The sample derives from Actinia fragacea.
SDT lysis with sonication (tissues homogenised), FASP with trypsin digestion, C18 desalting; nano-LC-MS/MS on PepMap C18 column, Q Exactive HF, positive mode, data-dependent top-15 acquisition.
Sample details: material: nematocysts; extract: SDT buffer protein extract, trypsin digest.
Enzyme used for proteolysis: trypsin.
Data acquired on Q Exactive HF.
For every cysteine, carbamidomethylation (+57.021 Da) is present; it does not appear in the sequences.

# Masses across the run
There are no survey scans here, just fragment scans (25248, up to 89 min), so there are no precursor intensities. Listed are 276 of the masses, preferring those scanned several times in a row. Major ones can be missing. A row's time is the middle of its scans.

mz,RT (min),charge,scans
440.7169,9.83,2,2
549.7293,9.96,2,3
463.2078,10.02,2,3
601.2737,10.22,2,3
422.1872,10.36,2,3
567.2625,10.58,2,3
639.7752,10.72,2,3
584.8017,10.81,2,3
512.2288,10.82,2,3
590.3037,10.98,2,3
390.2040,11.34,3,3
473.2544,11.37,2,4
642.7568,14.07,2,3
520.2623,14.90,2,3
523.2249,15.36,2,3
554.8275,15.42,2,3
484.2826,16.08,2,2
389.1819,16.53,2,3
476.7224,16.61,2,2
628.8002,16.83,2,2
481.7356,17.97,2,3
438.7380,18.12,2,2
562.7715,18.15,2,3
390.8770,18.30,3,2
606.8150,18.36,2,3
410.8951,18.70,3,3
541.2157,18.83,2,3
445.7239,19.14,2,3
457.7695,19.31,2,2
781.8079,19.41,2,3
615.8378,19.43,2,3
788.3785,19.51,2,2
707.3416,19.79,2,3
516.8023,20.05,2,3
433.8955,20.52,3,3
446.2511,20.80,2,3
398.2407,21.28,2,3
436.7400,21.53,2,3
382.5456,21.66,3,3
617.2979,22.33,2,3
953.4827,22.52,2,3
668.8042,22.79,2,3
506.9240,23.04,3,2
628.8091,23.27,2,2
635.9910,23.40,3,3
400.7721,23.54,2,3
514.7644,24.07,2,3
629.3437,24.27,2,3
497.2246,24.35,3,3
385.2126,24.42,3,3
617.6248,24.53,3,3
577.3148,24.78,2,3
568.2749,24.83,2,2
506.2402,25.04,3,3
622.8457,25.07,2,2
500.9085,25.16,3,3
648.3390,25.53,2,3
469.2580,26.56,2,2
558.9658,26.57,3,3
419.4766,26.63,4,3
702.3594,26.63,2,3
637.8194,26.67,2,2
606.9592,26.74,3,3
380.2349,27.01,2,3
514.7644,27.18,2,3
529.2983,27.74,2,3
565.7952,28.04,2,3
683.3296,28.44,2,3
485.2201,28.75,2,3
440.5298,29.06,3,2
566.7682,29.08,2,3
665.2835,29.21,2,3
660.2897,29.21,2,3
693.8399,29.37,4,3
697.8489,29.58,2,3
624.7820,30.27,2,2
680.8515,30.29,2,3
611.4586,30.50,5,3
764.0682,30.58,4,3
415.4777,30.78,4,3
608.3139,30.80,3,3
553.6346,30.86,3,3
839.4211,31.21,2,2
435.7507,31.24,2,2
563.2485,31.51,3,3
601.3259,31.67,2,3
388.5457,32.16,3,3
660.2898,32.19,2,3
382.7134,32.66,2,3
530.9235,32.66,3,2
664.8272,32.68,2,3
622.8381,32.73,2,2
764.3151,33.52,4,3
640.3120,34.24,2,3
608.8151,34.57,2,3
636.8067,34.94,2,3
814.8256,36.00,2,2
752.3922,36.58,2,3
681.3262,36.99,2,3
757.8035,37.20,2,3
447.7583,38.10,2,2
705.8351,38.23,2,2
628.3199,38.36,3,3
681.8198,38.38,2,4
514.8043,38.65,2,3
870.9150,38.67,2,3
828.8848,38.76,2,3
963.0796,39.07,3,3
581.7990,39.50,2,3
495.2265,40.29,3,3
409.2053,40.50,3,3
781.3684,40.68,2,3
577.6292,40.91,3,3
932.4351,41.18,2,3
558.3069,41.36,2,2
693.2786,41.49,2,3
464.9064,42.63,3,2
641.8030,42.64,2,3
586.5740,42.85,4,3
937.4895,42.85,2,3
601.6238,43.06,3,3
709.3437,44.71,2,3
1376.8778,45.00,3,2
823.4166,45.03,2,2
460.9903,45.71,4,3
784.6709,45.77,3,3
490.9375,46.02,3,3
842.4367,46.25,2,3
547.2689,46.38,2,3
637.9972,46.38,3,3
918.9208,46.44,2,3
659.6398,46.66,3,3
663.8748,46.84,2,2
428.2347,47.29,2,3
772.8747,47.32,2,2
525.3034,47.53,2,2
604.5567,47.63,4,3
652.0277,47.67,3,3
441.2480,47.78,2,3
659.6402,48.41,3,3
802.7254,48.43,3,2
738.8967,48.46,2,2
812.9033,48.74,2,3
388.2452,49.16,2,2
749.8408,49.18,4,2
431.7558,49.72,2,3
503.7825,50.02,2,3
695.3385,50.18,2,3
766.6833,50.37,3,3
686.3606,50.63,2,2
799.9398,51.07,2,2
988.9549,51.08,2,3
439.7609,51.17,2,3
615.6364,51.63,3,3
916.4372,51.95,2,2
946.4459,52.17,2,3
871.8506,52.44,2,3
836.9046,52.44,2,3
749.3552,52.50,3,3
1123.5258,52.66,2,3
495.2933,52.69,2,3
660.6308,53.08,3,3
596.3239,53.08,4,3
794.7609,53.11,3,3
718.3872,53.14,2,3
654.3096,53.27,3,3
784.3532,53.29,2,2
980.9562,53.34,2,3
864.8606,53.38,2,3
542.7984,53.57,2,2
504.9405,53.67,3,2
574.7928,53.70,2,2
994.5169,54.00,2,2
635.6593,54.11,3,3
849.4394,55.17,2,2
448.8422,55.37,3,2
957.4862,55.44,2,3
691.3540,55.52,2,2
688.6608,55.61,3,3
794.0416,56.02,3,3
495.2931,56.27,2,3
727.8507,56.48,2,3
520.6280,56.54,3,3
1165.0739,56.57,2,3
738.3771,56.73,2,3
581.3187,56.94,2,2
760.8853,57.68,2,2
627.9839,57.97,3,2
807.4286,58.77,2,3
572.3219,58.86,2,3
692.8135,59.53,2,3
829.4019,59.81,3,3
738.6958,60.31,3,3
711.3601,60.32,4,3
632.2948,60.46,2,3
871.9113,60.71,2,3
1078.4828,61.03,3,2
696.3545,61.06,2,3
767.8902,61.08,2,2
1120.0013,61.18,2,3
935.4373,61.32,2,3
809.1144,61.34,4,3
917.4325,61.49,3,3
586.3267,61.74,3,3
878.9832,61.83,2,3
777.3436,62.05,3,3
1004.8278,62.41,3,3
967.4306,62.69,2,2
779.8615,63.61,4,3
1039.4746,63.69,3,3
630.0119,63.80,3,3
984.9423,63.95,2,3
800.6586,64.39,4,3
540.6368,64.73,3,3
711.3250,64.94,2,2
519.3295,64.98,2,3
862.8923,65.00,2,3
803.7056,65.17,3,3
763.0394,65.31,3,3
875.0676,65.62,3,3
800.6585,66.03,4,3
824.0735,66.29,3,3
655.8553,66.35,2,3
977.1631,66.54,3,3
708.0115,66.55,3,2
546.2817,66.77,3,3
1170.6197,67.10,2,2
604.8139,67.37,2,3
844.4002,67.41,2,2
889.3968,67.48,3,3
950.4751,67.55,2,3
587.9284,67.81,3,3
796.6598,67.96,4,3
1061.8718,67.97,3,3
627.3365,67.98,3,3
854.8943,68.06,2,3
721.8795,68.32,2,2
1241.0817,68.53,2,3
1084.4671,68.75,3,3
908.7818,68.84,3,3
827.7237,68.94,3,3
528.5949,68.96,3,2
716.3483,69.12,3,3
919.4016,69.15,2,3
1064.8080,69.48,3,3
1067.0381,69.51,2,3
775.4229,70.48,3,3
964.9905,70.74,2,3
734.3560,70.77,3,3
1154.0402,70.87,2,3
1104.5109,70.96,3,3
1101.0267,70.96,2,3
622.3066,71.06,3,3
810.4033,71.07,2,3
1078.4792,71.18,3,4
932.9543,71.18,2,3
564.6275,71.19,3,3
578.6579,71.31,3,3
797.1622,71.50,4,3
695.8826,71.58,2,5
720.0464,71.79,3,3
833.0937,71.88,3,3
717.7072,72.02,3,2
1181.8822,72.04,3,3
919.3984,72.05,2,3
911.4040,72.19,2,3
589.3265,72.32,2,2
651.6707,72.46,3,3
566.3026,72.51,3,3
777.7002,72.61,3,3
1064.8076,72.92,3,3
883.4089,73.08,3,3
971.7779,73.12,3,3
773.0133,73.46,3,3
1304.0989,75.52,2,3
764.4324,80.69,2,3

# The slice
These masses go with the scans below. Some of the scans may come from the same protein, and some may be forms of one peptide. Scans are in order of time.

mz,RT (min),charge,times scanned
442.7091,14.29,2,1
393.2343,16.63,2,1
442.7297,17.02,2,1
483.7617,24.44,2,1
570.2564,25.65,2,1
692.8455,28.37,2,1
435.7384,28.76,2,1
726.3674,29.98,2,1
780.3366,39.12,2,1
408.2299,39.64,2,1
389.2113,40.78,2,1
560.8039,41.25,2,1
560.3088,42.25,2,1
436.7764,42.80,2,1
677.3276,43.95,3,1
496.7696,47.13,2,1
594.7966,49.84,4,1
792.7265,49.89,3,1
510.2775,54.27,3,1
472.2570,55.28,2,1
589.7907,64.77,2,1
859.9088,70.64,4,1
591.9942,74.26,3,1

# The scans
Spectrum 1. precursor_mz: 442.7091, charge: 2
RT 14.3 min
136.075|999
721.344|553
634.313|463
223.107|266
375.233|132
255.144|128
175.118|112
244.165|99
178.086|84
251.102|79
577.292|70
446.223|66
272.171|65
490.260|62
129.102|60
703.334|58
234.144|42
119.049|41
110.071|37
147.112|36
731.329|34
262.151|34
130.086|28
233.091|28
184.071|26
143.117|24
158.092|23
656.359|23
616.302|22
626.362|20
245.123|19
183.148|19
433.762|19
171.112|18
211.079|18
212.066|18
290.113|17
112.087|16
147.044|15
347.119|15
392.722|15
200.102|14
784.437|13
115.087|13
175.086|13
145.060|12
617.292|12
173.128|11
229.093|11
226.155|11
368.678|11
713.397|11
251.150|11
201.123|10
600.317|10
Fragment annotation: 136.075: immonium Y, 721.344: y7, 634.313: y6, 223.107: a2, 375.233: y3, 175.118: y1, 251.102: b2, 577.292: y5, 490.260: y4, 703.334: y7-H2O, 262.151: y2, 233.091: b2-H2O, 158.092: y1-NH3, 616.302: y6-H2O, 245.123: y2-NH3, 290.113: b3-H2O, 112.087: immonium R-NH3, 347.119: int SGSD, 145.060: int SG, 617.292: y6-NH3, 173.128: int LS-CO, 201.123: int LS
Call: YSGSDLSR - firm

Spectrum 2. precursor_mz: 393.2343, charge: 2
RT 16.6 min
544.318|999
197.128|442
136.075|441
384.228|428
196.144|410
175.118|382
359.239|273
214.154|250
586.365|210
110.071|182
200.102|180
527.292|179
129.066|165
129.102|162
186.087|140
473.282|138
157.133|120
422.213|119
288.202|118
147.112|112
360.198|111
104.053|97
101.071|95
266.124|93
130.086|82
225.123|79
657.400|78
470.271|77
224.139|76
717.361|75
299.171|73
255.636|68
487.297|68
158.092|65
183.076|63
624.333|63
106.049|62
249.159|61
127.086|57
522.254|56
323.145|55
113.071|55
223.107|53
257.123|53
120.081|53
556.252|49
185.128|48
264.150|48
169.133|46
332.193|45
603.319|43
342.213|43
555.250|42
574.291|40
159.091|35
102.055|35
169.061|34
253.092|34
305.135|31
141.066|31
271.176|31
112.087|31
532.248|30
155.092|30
Fragment annotation: 544.318: y5, 384.228: precursor-H2O(2+), 175.118: y1, 359.239: y3, 214.154: a2, 200.102: int QA, 527.292: y5-NH3, 186.087: int GQ, 157.133: int AL-CO, 288.202: y2, 101.071: a1, 225.123: b2-NH3, 657.400: y6, 470.271: y4-NH3, 224.139: b2-H2O, 299.171: b3, 487.297: y4, 158.092: y1-NH3, 257.123: int GQA, 185.128: int AL, 264.150: y5-NH3(2+), 342.213: y3-NH3, 271.176: a3, 112.087: immonium R-NH3
Call: QIGQALR - firm

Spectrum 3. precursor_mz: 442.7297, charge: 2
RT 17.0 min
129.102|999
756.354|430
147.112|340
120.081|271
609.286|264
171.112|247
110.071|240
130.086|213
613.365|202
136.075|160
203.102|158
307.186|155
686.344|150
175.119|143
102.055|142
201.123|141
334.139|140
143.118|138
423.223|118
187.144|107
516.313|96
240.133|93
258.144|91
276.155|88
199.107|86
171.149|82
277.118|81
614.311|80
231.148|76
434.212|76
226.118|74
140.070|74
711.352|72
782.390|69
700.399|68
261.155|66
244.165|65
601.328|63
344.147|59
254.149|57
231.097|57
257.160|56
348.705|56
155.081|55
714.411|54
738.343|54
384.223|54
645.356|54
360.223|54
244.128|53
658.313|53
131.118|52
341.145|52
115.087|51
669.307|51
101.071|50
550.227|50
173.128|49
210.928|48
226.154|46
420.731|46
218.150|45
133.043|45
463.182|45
Fragment annotation: 129.102: y1-H2O, 756.354: y6, 147.112: y1, 120.081: immonium F, 609.286: y5, 130.086: y1-NH3, 102.055: immonium E, 334.139: int FGE, 423.223: y3, 258.144: y2-H2O, 276.155: y2, 434.212: precursor-NH3(2+), 738.343: b6, 463.182: int GEFE
Call: KFGEFEK - firm

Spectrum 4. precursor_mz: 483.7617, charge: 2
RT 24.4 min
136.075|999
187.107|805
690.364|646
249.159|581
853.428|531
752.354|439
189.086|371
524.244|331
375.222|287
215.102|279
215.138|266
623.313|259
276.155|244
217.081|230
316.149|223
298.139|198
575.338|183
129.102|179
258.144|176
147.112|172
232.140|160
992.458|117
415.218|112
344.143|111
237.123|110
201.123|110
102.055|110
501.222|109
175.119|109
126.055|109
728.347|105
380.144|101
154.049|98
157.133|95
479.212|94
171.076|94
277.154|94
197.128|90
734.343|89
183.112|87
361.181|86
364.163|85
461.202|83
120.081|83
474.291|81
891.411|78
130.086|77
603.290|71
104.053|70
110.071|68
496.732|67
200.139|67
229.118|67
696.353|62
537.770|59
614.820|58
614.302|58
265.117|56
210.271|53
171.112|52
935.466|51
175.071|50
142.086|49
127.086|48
Fragment annotation: 136.075: immonium Y, 690.364: y6, 249.159: a2, 853.428: y7, 375.222: y3, 276.155: y2, 316.149: int DTV, 298.139: int DTV-H2O, 575.338: y5, 129.102: y1-H2O, 258.144: y2-H2O, 147.112: y1, 415.218: int DTVV, 102.055: immonium E, 380.144: int YDT, 479.212: int YDTV, 277.154: b2, 474.291: y4, 130.086: y1-NH3
Call: IYDTVVEK - firm

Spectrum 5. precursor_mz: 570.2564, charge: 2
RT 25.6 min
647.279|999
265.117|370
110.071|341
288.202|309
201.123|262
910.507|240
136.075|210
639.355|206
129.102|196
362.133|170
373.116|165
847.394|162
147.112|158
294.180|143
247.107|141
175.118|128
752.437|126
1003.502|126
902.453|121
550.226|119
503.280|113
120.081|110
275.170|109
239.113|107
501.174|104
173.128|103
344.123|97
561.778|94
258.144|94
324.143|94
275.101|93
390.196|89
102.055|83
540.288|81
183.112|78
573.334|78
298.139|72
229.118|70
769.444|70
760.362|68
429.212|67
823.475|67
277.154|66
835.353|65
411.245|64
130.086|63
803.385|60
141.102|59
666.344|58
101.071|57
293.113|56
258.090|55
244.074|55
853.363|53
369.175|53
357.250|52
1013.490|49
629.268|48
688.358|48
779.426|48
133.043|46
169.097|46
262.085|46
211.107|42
Fragment annotation: 647.279: y5, 265.117: a2, 136.075: immonium Y, 129.102: y1-H2O, 362.133: b3-H2O, 373.116: int PCD, 847.394: y7, 147.112: y1, 550.226: y4, 275.170: y2, 501.174: int PCDQ, 258.144: y2-NH3, 324.143: y5(2+), 275.101: b2-H2O, 390.196: y3, 102.055: a1, 760.362: y6, 130.086: y1-NH3, 101.071: immonium Q, 293.113: b2, 629.268: y5-H2O, 133.043: immonium C(cam)
Call: EYSLPCDQK - firm
Likely interfering peptide: HTVDDGLDIR/2 at m/z 570.79, with 175.118: y1, 239.113: b2, 288.202: y2, 573.334: y5, 688.358: y6, 803.385: y7, 853.363: b8, 902.453: y8, 1003.502: y9

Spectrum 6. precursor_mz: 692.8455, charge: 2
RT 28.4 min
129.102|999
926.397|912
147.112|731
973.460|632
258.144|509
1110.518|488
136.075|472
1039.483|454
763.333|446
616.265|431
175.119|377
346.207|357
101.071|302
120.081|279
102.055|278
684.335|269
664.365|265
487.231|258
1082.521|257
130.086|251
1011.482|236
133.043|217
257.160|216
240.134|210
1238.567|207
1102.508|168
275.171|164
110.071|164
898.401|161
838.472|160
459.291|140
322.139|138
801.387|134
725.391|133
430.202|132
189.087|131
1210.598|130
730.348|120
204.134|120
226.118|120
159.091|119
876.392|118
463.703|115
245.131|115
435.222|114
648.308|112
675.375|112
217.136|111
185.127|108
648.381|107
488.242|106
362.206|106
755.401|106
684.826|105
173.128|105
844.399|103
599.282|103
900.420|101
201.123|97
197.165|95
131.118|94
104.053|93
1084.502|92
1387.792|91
Fragment annotation: 129.102: y1-H2O, 926.397: b8, 147.112: y1, 258.144: y2-NH3, 1110.518: b10, 136.075: immonium Y, 1039.483: b9, 763.333: b7, 616.265: b6, 346.207: y3, 101.071: immonium Q, 120.081: immonium F, 684.335: precursor-NH3(2+), 1082.521: a10, 130.086: y1-NH3, 1011.482: a9, 257.160: y2-H2O, 1238.567: b11, 275.171: y2, 898.401: a8, 459.291: y4, 430.202: b4, 463.703: b8(2+), 185.127: int IA
Call: SRADADFYIAQK - firm

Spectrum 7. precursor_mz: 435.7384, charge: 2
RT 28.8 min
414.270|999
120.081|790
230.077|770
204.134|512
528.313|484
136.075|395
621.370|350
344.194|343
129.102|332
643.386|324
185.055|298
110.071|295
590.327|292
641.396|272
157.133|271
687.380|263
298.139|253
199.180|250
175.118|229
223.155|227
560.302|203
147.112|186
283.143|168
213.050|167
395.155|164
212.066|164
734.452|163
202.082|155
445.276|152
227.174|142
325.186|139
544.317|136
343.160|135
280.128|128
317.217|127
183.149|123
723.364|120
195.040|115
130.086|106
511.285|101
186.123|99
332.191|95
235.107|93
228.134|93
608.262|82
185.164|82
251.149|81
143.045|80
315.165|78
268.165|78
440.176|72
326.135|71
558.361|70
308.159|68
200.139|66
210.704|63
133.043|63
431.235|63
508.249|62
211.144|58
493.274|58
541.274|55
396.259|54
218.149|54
Fragment annotation: 414.270: y4, 230.077: b2, 204.134: y2, 528.313: y5, 129.102: y1-H2O, 641.396: y6, 147.112: y1, 213.050: b2-NH3, 212.066: b2-H2O, 202.082: a2, 325.186: int INP, 343.160: b3, 317.217: y3, 130.086: y1-NH3, 511.285: y5-NH3, 186.123: y2-H2O, 315.165: a3, 268.165: int PLG, 440.176: b4-NH3, 326.135: b3-NH3, 396.259: y4-H2O
Call: DNINPLGK - firm

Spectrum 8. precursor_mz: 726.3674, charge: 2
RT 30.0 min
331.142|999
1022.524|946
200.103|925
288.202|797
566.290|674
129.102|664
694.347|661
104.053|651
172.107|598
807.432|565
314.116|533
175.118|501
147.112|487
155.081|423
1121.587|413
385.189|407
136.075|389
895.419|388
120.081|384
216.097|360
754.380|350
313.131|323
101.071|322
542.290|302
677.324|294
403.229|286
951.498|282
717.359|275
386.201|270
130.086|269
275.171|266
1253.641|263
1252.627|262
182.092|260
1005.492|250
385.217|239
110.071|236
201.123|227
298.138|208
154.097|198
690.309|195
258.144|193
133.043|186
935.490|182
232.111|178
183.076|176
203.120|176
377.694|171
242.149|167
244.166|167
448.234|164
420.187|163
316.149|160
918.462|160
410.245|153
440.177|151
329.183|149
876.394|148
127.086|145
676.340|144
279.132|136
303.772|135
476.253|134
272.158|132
Fragment annotation: 331.142: b3, 1022.524: y8, 200.103: b2, 566.290: y4, 129.102: y1-H2O, 694.347: y5, 104.053: immonium M, 172.107: a2, 807.432: y6, 314.116: b3-NH3, 147.112: y1, 1121.587: y9, 136.075: immonium Y, 216.097: int SQ, 313.131: b3-H2O, 101.071: a1, 677.324: y5-NH3, 403.229: y3, 717.359: precursor-H2O(2+), 386.201: y3-NH3, 130.086: y1-NH3, 275.171: y2, 1253.641: y10 M+1, 1252.627: y10, 182.092: b2-H2O, 1005.492: y8-NH3, 385.217: y3-H2O, 258.144: y2-NH3, 935.490: y7, 183.076: b2-NH3, 242.149: int QI, 420.187: int QYQ, 918.462: y7-NH3, 329.183: int SQI
Call: QAMVSQIQYQQK - firm

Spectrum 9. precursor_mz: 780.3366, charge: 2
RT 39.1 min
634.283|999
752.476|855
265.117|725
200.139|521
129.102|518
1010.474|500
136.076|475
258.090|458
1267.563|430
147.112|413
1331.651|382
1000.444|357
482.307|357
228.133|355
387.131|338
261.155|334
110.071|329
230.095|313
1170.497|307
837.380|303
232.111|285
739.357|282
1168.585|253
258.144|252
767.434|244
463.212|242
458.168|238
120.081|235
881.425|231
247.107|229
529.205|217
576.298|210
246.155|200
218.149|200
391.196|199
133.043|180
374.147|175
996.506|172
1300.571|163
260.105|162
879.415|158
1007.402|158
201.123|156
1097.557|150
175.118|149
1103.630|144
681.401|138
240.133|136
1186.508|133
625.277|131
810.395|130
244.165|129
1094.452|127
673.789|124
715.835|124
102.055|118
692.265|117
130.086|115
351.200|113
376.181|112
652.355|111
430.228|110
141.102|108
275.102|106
Fragment annotation: 634.283: y11(2+), 265.117: a2, 129.102: y1-H2O, 1010.474: y9, 136.076: immonium Y, 1267.563: y11, 147.112: y1, 387.131: int PCE, 261.155: y2, 1170.497: y10, 739.357: y6, 463.212: y4, 458.168: int PCEA, 881.425: y8, 529.205: int PCEAA, 576.298: y5, 133.043: immonium C(cam), 625.277: y11-H2O(2+), 810.395: y7, 102.055: a1, 692.265: int PCEAAY, 130.086: y1-NH3, 376.181: y3, 275.102: b2-H2O
Call: EYPCEAAYLSDNK - firm

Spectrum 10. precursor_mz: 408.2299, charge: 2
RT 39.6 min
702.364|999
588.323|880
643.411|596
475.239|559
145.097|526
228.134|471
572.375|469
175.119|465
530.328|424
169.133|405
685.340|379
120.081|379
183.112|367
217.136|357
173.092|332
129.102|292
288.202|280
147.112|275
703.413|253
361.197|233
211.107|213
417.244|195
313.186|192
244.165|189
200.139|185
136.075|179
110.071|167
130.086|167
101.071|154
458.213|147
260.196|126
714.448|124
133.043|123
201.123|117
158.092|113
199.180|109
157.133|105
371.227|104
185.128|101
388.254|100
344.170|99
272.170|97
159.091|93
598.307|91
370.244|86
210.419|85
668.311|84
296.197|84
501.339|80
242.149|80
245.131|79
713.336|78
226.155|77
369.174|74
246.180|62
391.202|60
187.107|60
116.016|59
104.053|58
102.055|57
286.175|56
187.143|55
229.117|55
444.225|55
Fragment annotation: 702.364: y6, 588.323: y5, 475.239: y4, 228.134: b2, 685.340: y6-NH3, 129.102: y1-H2O, 147.112: y1, 211.107: b2-NH3, 200.139: a2, 130.086: y1-NH3, 458.213: y4-NH3, 133.043: immonium C(cam), 201.123: y2-NH3, 598.307: b5
Call: LNICPAK - fair

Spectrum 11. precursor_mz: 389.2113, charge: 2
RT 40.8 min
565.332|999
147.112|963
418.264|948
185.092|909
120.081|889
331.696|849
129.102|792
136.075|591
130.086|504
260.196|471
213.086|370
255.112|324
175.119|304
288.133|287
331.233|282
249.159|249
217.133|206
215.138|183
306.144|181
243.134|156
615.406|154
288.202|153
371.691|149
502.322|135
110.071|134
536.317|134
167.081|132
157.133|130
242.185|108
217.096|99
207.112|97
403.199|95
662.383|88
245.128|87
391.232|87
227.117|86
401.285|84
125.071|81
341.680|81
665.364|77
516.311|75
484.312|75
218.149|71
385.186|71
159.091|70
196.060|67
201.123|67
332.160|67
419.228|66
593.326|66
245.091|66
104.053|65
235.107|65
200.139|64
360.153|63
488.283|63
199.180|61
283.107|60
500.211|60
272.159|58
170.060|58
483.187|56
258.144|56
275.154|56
Fragment annotation: 565.332: y5, 147.112: y1, 418.264: y4, 185.092: a2, 120.081: immonium F, 331.696: y6(2+), 129.102: y1-H2O, 130.086: y1-NH3, 260.196: y2, 213.086: b2, 288.133: int FSA-H2O, 331.233: y3, 217.133: int PF-CO, 306.144: int FSA, 242.185: y2-H2O, 217.096: int FS-H2O, 207.112: int FS-CO, 403.199: int PFSA, 662.383: y6, 245.128: int PF, 201.123: y4-NH3(2+), 332.160: a3, 419.228: int FSAL, 235.107: int FS, 360.153: b3, 500.211: b5-H2O, 272.159: int SAL
Call: DPFSALK - firm

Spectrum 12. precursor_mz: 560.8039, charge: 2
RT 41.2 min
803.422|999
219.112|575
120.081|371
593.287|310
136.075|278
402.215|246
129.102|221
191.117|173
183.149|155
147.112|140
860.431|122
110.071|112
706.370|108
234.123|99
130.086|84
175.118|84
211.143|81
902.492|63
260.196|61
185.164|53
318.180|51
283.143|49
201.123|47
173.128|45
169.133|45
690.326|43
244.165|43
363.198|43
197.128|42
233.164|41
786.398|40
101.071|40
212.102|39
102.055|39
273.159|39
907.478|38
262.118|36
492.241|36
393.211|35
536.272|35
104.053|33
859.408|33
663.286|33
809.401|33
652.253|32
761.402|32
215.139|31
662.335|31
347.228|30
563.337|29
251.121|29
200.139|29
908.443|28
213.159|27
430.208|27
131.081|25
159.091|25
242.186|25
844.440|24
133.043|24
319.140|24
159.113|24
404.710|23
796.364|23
Fragment annotation: 803.422: y7, 219.112: b2, 120.081: immonium F, 593.287: y5, 402.215: y7(2+), 191.117: a2, 183.149: int PI-CO, 706.370: y6, 175.118: y1, 211.143: int PI, 902.492: y8, 318.180: b3, 169.133: int VP-CO, 363.198: y3, 197.128: int VP, 786.398: y7-NH3, 102.055: immonium E, 492.241: y4, 393.211: y7-H2O(2+), 215.139: int IT
Call: FAVPITESTR - firm

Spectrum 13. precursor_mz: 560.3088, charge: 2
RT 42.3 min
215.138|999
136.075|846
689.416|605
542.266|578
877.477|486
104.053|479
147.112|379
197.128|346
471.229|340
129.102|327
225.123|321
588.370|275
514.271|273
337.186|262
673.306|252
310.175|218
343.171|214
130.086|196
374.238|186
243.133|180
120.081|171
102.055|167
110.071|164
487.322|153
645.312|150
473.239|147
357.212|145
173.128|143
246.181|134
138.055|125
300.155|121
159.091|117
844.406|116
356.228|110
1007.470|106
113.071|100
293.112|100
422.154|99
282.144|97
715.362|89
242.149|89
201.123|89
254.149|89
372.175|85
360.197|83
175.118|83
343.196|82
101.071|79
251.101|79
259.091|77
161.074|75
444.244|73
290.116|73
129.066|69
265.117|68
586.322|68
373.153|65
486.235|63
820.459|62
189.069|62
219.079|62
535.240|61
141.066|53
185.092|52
Fragment annotation: 215.138: a2, 689.416: y6, 877.477: y8, 104.053: immonium M, 147.112: y1, 129.102: y1-H2O, 225.123: b2-H2O, 588.370: y5, 130.086: y1-NH3, 374.238: y3, 243.133: b2, 102.055: a1, 487.322: y4, 357.212: y3-NH3, 246.181: y2, 300.155: b3, 356.228: y3-H2O, 282.144: b3-H2O, 242.149: int IQ, 343.196: int TIQ, 101.071: immonium Q, 161.074: int GM-CO, 444.244: int TTIQ, 290.116: int GMT, 820.459: y7, 189.069: int GM
Call: ELGMTTIQVK - firm

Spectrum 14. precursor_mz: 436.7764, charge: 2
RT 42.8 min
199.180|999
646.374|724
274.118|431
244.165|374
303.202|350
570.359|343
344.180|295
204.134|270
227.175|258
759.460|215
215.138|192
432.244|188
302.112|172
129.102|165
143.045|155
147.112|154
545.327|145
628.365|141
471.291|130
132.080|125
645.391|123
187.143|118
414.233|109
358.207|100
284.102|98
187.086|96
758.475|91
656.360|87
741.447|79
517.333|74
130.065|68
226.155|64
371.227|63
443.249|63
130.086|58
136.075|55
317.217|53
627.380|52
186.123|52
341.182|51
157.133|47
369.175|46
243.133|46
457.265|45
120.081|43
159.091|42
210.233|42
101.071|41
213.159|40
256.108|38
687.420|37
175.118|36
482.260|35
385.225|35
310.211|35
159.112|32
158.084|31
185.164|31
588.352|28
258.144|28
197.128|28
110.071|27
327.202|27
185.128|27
Fragment annotation: 199.180: a2, 646.374: y6, 303.202: y3, 344.180: int TLE, 204.134: y2, 227.175: b2, 759.460: y7, 215.138: int LT, 432.244: y4, 129.102: y1-H2O, 147.112: y1, 545.327: y5, 628.365: y6-H2O, 187.143: int LT-CO, 414.233: y4-H2O, 741.447: y7-H2O, 371.227: y7-H2O(2+), 443.249: int TLEV, 130.086: y1-NH3, 186.123: y2-H2O, 243.133: int LE, 457.265: int LTLE, 310.211: b3-H2O, 197.128: int LT-H2O
Call: LLTLEVGK - firm

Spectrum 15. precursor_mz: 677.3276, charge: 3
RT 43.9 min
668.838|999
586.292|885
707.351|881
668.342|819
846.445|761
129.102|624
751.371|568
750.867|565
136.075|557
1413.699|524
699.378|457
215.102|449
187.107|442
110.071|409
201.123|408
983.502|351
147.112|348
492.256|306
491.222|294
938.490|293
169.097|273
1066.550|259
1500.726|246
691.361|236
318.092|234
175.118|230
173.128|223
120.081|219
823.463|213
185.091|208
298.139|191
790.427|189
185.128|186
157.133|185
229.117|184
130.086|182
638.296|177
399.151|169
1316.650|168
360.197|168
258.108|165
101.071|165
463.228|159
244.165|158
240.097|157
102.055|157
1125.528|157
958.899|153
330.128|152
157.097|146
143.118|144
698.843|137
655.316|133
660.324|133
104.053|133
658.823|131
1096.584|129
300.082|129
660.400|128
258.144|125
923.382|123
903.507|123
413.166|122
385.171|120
Fragment annotation: 707.351: y12(2+), 129.102: y1-H2O, 751.371: y13(2+) M+1, 750.867: y13(2+), 136.075: immonium Y, 1413.699: y12, 215.102: b2, 187.107: a2, 147.112: y1, 938.490: y8, 1066.550: y9, 1500.726: y13, 318.092: int DDS, 823.463: y7, 130.086: y1-NH3, 399.151: b4-H2O, 1316.650: y11, 101.071: immonium Q, 330.128: b3, 698.843: y12-NH3(2+), 658.823: y11(2+), 300.082: int DDS-H2O, 660.400: y6
Call: VDDSISPSYQDYANSLKK - firm

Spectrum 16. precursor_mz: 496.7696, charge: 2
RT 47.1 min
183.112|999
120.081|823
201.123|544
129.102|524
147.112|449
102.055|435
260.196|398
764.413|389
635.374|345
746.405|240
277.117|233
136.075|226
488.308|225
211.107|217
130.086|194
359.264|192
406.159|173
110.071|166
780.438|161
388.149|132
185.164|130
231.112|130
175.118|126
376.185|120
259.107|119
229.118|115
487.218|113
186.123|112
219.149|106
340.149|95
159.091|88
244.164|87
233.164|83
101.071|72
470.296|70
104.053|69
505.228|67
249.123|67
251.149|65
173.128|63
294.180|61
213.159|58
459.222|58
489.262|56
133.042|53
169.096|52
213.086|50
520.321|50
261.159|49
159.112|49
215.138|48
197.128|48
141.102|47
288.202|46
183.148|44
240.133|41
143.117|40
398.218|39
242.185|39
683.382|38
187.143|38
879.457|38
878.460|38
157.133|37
Fragment annotation: 120.081: immonium F, 201.123: a2, 129.102: y1-H2O, 147.112: y1, 102.055: a1, 260.196: y2, 764.413: y6, 635.374: y5, 746.405: y6-H2O, 277.117: int EF, 488.308: y4, 211.107: b2-H2O, 130.086: y1-NH3, 359.264: y3, 406.159: int EFE, 388.149: int EFE-H2O, 185.164: int VL-CO, 376.185: int VEF, 259.107: int EF-H2O, 229.118: b2, 487.218: b4-H2O, 340.149: b3-H2O, 470.296: y4-H2O, 505.228: b4, 249.123: int EF-CO, 213.159: int VL, 242.185: y2-H2O
Call: EVEFEVLK - firm

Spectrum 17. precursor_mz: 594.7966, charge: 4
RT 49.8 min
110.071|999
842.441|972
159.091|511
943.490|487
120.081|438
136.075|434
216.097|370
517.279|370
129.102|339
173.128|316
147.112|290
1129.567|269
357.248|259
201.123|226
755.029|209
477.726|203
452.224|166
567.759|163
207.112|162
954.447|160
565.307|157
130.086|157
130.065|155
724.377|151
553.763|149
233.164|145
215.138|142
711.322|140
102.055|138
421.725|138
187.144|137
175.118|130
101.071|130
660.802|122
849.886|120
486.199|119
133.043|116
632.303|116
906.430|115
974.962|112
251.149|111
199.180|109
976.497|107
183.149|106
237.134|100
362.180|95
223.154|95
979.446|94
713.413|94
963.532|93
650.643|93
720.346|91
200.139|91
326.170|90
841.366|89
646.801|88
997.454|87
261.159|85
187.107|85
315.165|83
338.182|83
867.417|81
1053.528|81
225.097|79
Fragment annotation: 110.071: immonium H, 842.441: y7, 159.091: immonium W, 943.490: y8, 216.097: int SQ, 517.279: y4, 129.102: y1-H2O, 173.128: a2, 147.112: y1, 1129.567: y9, 357.248: y3, 201.123: b2, 755.029: y19(3+), 452.224: int SQVH, 565.307: b5, 130.086: y1-NH3, 102.055: immonium E, 421.725: y7(2+), 101.071: immonium Q, 849.886: y14(2+), 486.199: int PLDC, 133.043: immonium C(cam), 632.303: y5, 906.430: y15(2+), 974.962: y16(2+), 251.149: int HI, 237.134: int VH, 223.154: int HI-CO, 326.170: int PLD, 315.165: int SQV, 225.097: int SH
Call: LSQVHIEESSHWTPLDCPLK - firm

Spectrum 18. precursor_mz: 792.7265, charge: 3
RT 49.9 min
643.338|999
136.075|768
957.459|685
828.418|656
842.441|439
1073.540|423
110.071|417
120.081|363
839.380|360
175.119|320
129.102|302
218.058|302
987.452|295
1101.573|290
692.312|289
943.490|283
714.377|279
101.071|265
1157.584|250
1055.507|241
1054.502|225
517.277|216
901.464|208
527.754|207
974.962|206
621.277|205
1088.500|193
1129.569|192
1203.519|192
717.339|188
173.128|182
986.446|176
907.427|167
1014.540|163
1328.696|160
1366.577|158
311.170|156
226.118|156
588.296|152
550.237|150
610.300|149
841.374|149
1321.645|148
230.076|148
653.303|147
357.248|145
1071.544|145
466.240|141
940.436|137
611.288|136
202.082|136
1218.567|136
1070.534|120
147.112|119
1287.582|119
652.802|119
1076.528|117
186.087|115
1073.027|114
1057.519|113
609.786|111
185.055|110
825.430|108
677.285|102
Same neutral mass as scan 17, at another charge and at about the same time. Recurring here: scan 17's y1, y3, y4, y7, y8, y9 and y16(2+).
Fragment annotation: 842.441: y7, 110.071: immonium H, 129.102: y1-H2O, 943.490: y8, 101.071: immonium Q, 517.277: y4, 974.962: y16(2+), 1129.569: y9, 717.339: b12(2+), 173.128: a2, 311.170: b3-H2O, 841.374: y14-NH3(2+), 357.248: y3, 147.112: y1
Call: LSQVHIEESSHWTPLDCPLK - good

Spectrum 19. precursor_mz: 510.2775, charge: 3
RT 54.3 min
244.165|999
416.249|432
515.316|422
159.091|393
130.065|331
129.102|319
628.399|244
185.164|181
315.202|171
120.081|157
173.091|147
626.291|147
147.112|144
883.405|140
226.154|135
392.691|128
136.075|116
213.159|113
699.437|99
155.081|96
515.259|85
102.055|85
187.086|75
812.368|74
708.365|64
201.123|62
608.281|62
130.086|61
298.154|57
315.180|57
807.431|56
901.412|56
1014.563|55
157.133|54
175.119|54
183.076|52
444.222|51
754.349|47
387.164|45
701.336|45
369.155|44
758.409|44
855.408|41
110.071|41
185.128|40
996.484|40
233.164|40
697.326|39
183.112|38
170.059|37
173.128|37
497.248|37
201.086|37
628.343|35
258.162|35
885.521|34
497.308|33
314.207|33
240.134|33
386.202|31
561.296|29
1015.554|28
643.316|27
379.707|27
Fragment annotation: 244.165: y2, 416.249: y4, 515.316: y5, 159.091: immonium W, 129.102: y1-H2O, 628.399: y6, 185.164: int LV-CO, 315.202: y3, 173.091: a2, 626.291: b5-H2O, 147.112: y1, 883.405: b7-H2O, 226.154: y2-H2O, 213.159: int LV, 699.437: y7, 515.259: b4, 102.055: a1, 812.368: b6-H2O, 201.123: int VT, 130.086: y1-NH3, 315.180: int WK, 901.412: b7, 1014.563: y9, 157.133: int AL-CO, 183.076: b2-H2O, 444.222: int WKE, 387.164: b3, 369.155: b3-H2O, 185.128: int AL, 996.484: b8-H2O, 183.112: int VT-H2O, 173.128: int VT-CO, 497.248: b4-H2O, 201.086: b2, 258.162: y5(2+), 885.521: y8, 497.308: y5-H2O, 314.207: int LVT
Call: EAWKEWALVTAPK - firm

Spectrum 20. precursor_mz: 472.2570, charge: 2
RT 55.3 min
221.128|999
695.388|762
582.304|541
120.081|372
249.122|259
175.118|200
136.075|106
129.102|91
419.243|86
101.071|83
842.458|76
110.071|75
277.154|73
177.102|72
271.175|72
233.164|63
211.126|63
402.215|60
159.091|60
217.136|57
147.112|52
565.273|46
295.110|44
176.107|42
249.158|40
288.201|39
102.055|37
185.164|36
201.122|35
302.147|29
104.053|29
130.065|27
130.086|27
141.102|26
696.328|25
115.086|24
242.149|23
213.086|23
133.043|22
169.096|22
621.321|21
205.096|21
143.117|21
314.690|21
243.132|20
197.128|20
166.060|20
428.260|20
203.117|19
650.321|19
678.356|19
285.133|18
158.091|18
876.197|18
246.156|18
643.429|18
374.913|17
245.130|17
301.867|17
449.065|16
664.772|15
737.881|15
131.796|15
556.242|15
Fragment annotation: 221.128: a2, 695.388: y5, 582.304: y4, 120.081: immonium F, 249.122: b2, 175.118: y1, 136.075: immonium Y, 419.243: y3, 842.458: y6, 277.154: int IY, 271.175: y2-NH3, 402.215: y3-NH3, 217.136: int ML-CO, 565.273: y4-NH3, 295.110: int YM, 249.158: int IY-CO, 288.201: y2, 104.053: immonium M, 678.356: y5-NH3, 158.091: y1-NH3, 245.130: int ML
Call: TFIYMLR - firm

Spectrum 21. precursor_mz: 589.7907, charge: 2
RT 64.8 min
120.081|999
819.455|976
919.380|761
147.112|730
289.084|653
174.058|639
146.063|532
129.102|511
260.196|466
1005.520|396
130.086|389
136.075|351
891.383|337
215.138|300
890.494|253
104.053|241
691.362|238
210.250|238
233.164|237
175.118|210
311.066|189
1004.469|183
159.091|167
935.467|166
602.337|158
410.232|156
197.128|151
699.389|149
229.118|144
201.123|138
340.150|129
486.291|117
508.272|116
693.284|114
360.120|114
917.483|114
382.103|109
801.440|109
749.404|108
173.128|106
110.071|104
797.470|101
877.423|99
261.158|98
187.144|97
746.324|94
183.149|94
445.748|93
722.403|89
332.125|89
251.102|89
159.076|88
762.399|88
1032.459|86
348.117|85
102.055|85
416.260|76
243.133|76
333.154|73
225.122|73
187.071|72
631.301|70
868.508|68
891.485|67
Fragment annotation: nothing assigned
Call: unidentified

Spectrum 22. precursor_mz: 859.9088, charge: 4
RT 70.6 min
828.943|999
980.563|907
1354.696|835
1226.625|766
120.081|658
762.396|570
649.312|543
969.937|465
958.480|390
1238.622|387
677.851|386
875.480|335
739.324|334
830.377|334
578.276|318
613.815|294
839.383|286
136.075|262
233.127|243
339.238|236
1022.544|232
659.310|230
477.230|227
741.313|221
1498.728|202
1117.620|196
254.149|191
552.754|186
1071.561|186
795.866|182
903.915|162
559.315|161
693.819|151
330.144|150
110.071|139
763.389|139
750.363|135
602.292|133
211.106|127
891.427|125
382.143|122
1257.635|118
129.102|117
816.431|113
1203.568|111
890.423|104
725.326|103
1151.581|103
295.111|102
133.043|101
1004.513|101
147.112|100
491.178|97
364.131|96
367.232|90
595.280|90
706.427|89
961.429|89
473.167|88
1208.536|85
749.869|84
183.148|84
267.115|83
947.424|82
Fragment annotation: 120.081: immonium F, 762.396: y8, 649.312: y7, 969.937: b18(2+), 1238.622: y12, 875.480: y9, 739.324: b14(2+), 830.377: b16-H2O(2+), 578.276: y6, 839.383: b16(2+), 136.075: immonium Y, 1022.544: y10, 659.310: b13(2+), 477.230: y5, 1498.728: y14, 552.754: b11(2+), 795.866: b15(2+), 903.915: b17-H2O(2+), 110.071: immonium H, 602.292: b12(2+), 129.102: y1-H2O, 1203.568: b12, 1151.581: y11, 133.043: immonium C(cam), 147.112: y1, 595.280: b6, 961.429: b18-NH3(2+), 749.869: y14(2+)
Call: AAHTVDAHTAEVNCLSFNPYSEFILATGSADK - firm

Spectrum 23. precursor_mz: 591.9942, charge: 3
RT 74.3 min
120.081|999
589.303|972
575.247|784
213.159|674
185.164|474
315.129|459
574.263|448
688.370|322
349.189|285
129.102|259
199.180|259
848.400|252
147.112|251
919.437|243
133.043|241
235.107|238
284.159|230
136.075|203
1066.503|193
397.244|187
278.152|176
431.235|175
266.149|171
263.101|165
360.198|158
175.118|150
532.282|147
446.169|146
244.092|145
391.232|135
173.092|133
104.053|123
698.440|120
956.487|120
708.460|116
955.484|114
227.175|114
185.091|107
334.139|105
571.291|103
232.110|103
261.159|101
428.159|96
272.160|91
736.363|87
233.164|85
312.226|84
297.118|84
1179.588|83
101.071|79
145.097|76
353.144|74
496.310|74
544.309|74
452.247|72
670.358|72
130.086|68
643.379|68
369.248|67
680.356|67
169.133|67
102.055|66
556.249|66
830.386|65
Fragment annotation: 120.081: immonium F, 589.303: y6, 213.159: b2, 185.164: a2, 688.370: y7, 848.400: y8, 919.437: y9, 133.043: immonium C(cam), 284.159: int VPS, 1066.503: y10, 397.244: int PSVL, 431.235: y4, 266.149: int VPS-H2O, 360.198: y3, 175.118: y1, 532.282: y5, 173.092: int TA, 708.460: b7, 185.091: int PS, 571.291: y6-H2O, 261.159: int LF, 233.164: int LF-CO, 312.226: b3, 1179.588: y11, 101.071: immonium Q, 145.097: int TA-CO, 496.310: b5, 544.309: int PSVLF, 670.358: y7-H2O, 830.386: y8-H2O
Call: LVVPSVLFACVGTAGQR - firm

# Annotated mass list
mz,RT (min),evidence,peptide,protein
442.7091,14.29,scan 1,YSGSDLSR,Collagen alpha-1(XII) chain-like (A0A6P8IFA0)
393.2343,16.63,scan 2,QIGQALR,aldehyde dehydrogenase (NAD(+)) (A0A6P8I715)
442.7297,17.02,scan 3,KFGEFEK,Collagen alpha-1(XII) chain-like (A0A6P8IFA0)
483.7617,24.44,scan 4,IYDTVVEK,aldehyde dehydrogenase (NAD(+)) (A0A6P8I715)
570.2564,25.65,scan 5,EYSLPCDQK,UPF0577 protein KIAA1324-like (A0A6P8HVN7)
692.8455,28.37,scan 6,SRADADFYIAQK,Erlin-1-like (A0A6P8HAS1)
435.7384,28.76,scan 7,DNINPLGK,aldehyde dehydrogenase (NAD(+)) (A0A6P8I715)
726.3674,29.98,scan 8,QAMVSQIQYQQK,Erlin-1-like (A0A6P8HAS1)
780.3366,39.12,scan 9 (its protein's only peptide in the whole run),EYPCEAAYLSDNK,protein-tyrosine-phosphatase (A0A6P8HCC6) (rests on one peptide)
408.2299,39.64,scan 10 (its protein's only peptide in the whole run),LNICPAK (uncertain),"Uncharacterized protein LOC116300831 (A0A6P8IFY6), if the peptide is right (rests on one peptide)"
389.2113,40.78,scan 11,DPFSALK,Bifunctional epoxide hydrolase 2-like (A0A6P8IH33)
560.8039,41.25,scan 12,FAVPITESTR,Uncharacterized protein LOC116295159 (A0A6P8HTM5)
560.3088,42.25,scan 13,ELGMTTIQVK,Bifunctional epoxide hydrolase 2-like (A0A6P8IH33)
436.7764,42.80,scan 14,LLTLEVGK,aldehyde dehydrogenase (NAD(+)) (A0A6P8I715)
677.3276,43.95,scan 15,VDDSISPSYQDYANSLKK,Uncharacterized protein LOC116295159 (A0A6P8HTM5)
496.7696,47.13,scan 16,EVEFEVLK,Uncharacterized protein LOC116295159 (A0A6P8HTM5)
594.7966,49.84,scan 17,LSQVHIEESSHWTPLDCPLK,Bifunctional epoxide hydrolase 2-like (A0A6P8IH33)
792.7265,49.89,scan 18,LSQVHIEESSHWTPLDCPLK,Bifunctional epoxide hydrolase 2-like (A0A6P8IH33)
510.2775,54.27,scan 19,EAWKEWALVTAPK,aldehyde dehydrogenase (NAD(+)) (A0A6P8I715)
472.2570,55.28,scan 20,TFIYMLR,Bifunctional epoxide hydrolase 2-like (A0A6P8IH33)
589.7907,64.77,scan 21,not assigned,-
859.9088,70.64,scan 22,AAHTVDAHTAEVNCLSFNPYSEFILATGSADK,Histone-binding protein RBBP7 (A0A6P8IZ31)
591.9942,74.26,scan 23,LVVPSVLFACVGTAGQR,aldehyde dehydrogenase (NAD(+)) (A0A6P8I715)

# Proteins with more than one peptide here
- Scans 1 and 3: 2 peptides of Collagen alpha-1(XII) chain-like (LOC116300634, A0A6P8IFA0, Actinia tenebrosa). These scans cover residues 90-97 and 207-213 of its 216 residues.
- Scans 2, 4, 7, 14, 19 and 23: 6 peptides of aldehyde dehydrogenase (NAD(+)) (LOC116299278, A0A6P8I715, Actinia tenebrosa). These scans cover residues 100-112, 119-141, 316-332 and 345-352 of its 542 residues.
- Scans 6 and 8: 2 peptides of Erlin-1-like (LOC116289434, A0A6P8HAS1, Actinia tenebrosa). These scans cover residues 220-231 and 255-266 of its 320 residues.
- Scans 11, 13, 17, 18 and 20: 4 peptides of Bifunctional epoxide hydrolase 2-like (LOC116301187, A0A6P8IH33, Actinia tenebrosa). These scans cover residues 192-208, 399-405 and 513-532 of its 553 residues.
- Scans 12, 15 and 16: 3 peptides of Uncharacterized protein LOC116295159 (LOC116295159, A0A6P8HTM5, Actinia tenebrosa). These scans cover residues 177-186, 253-270 and 421-428 of its 445 residues.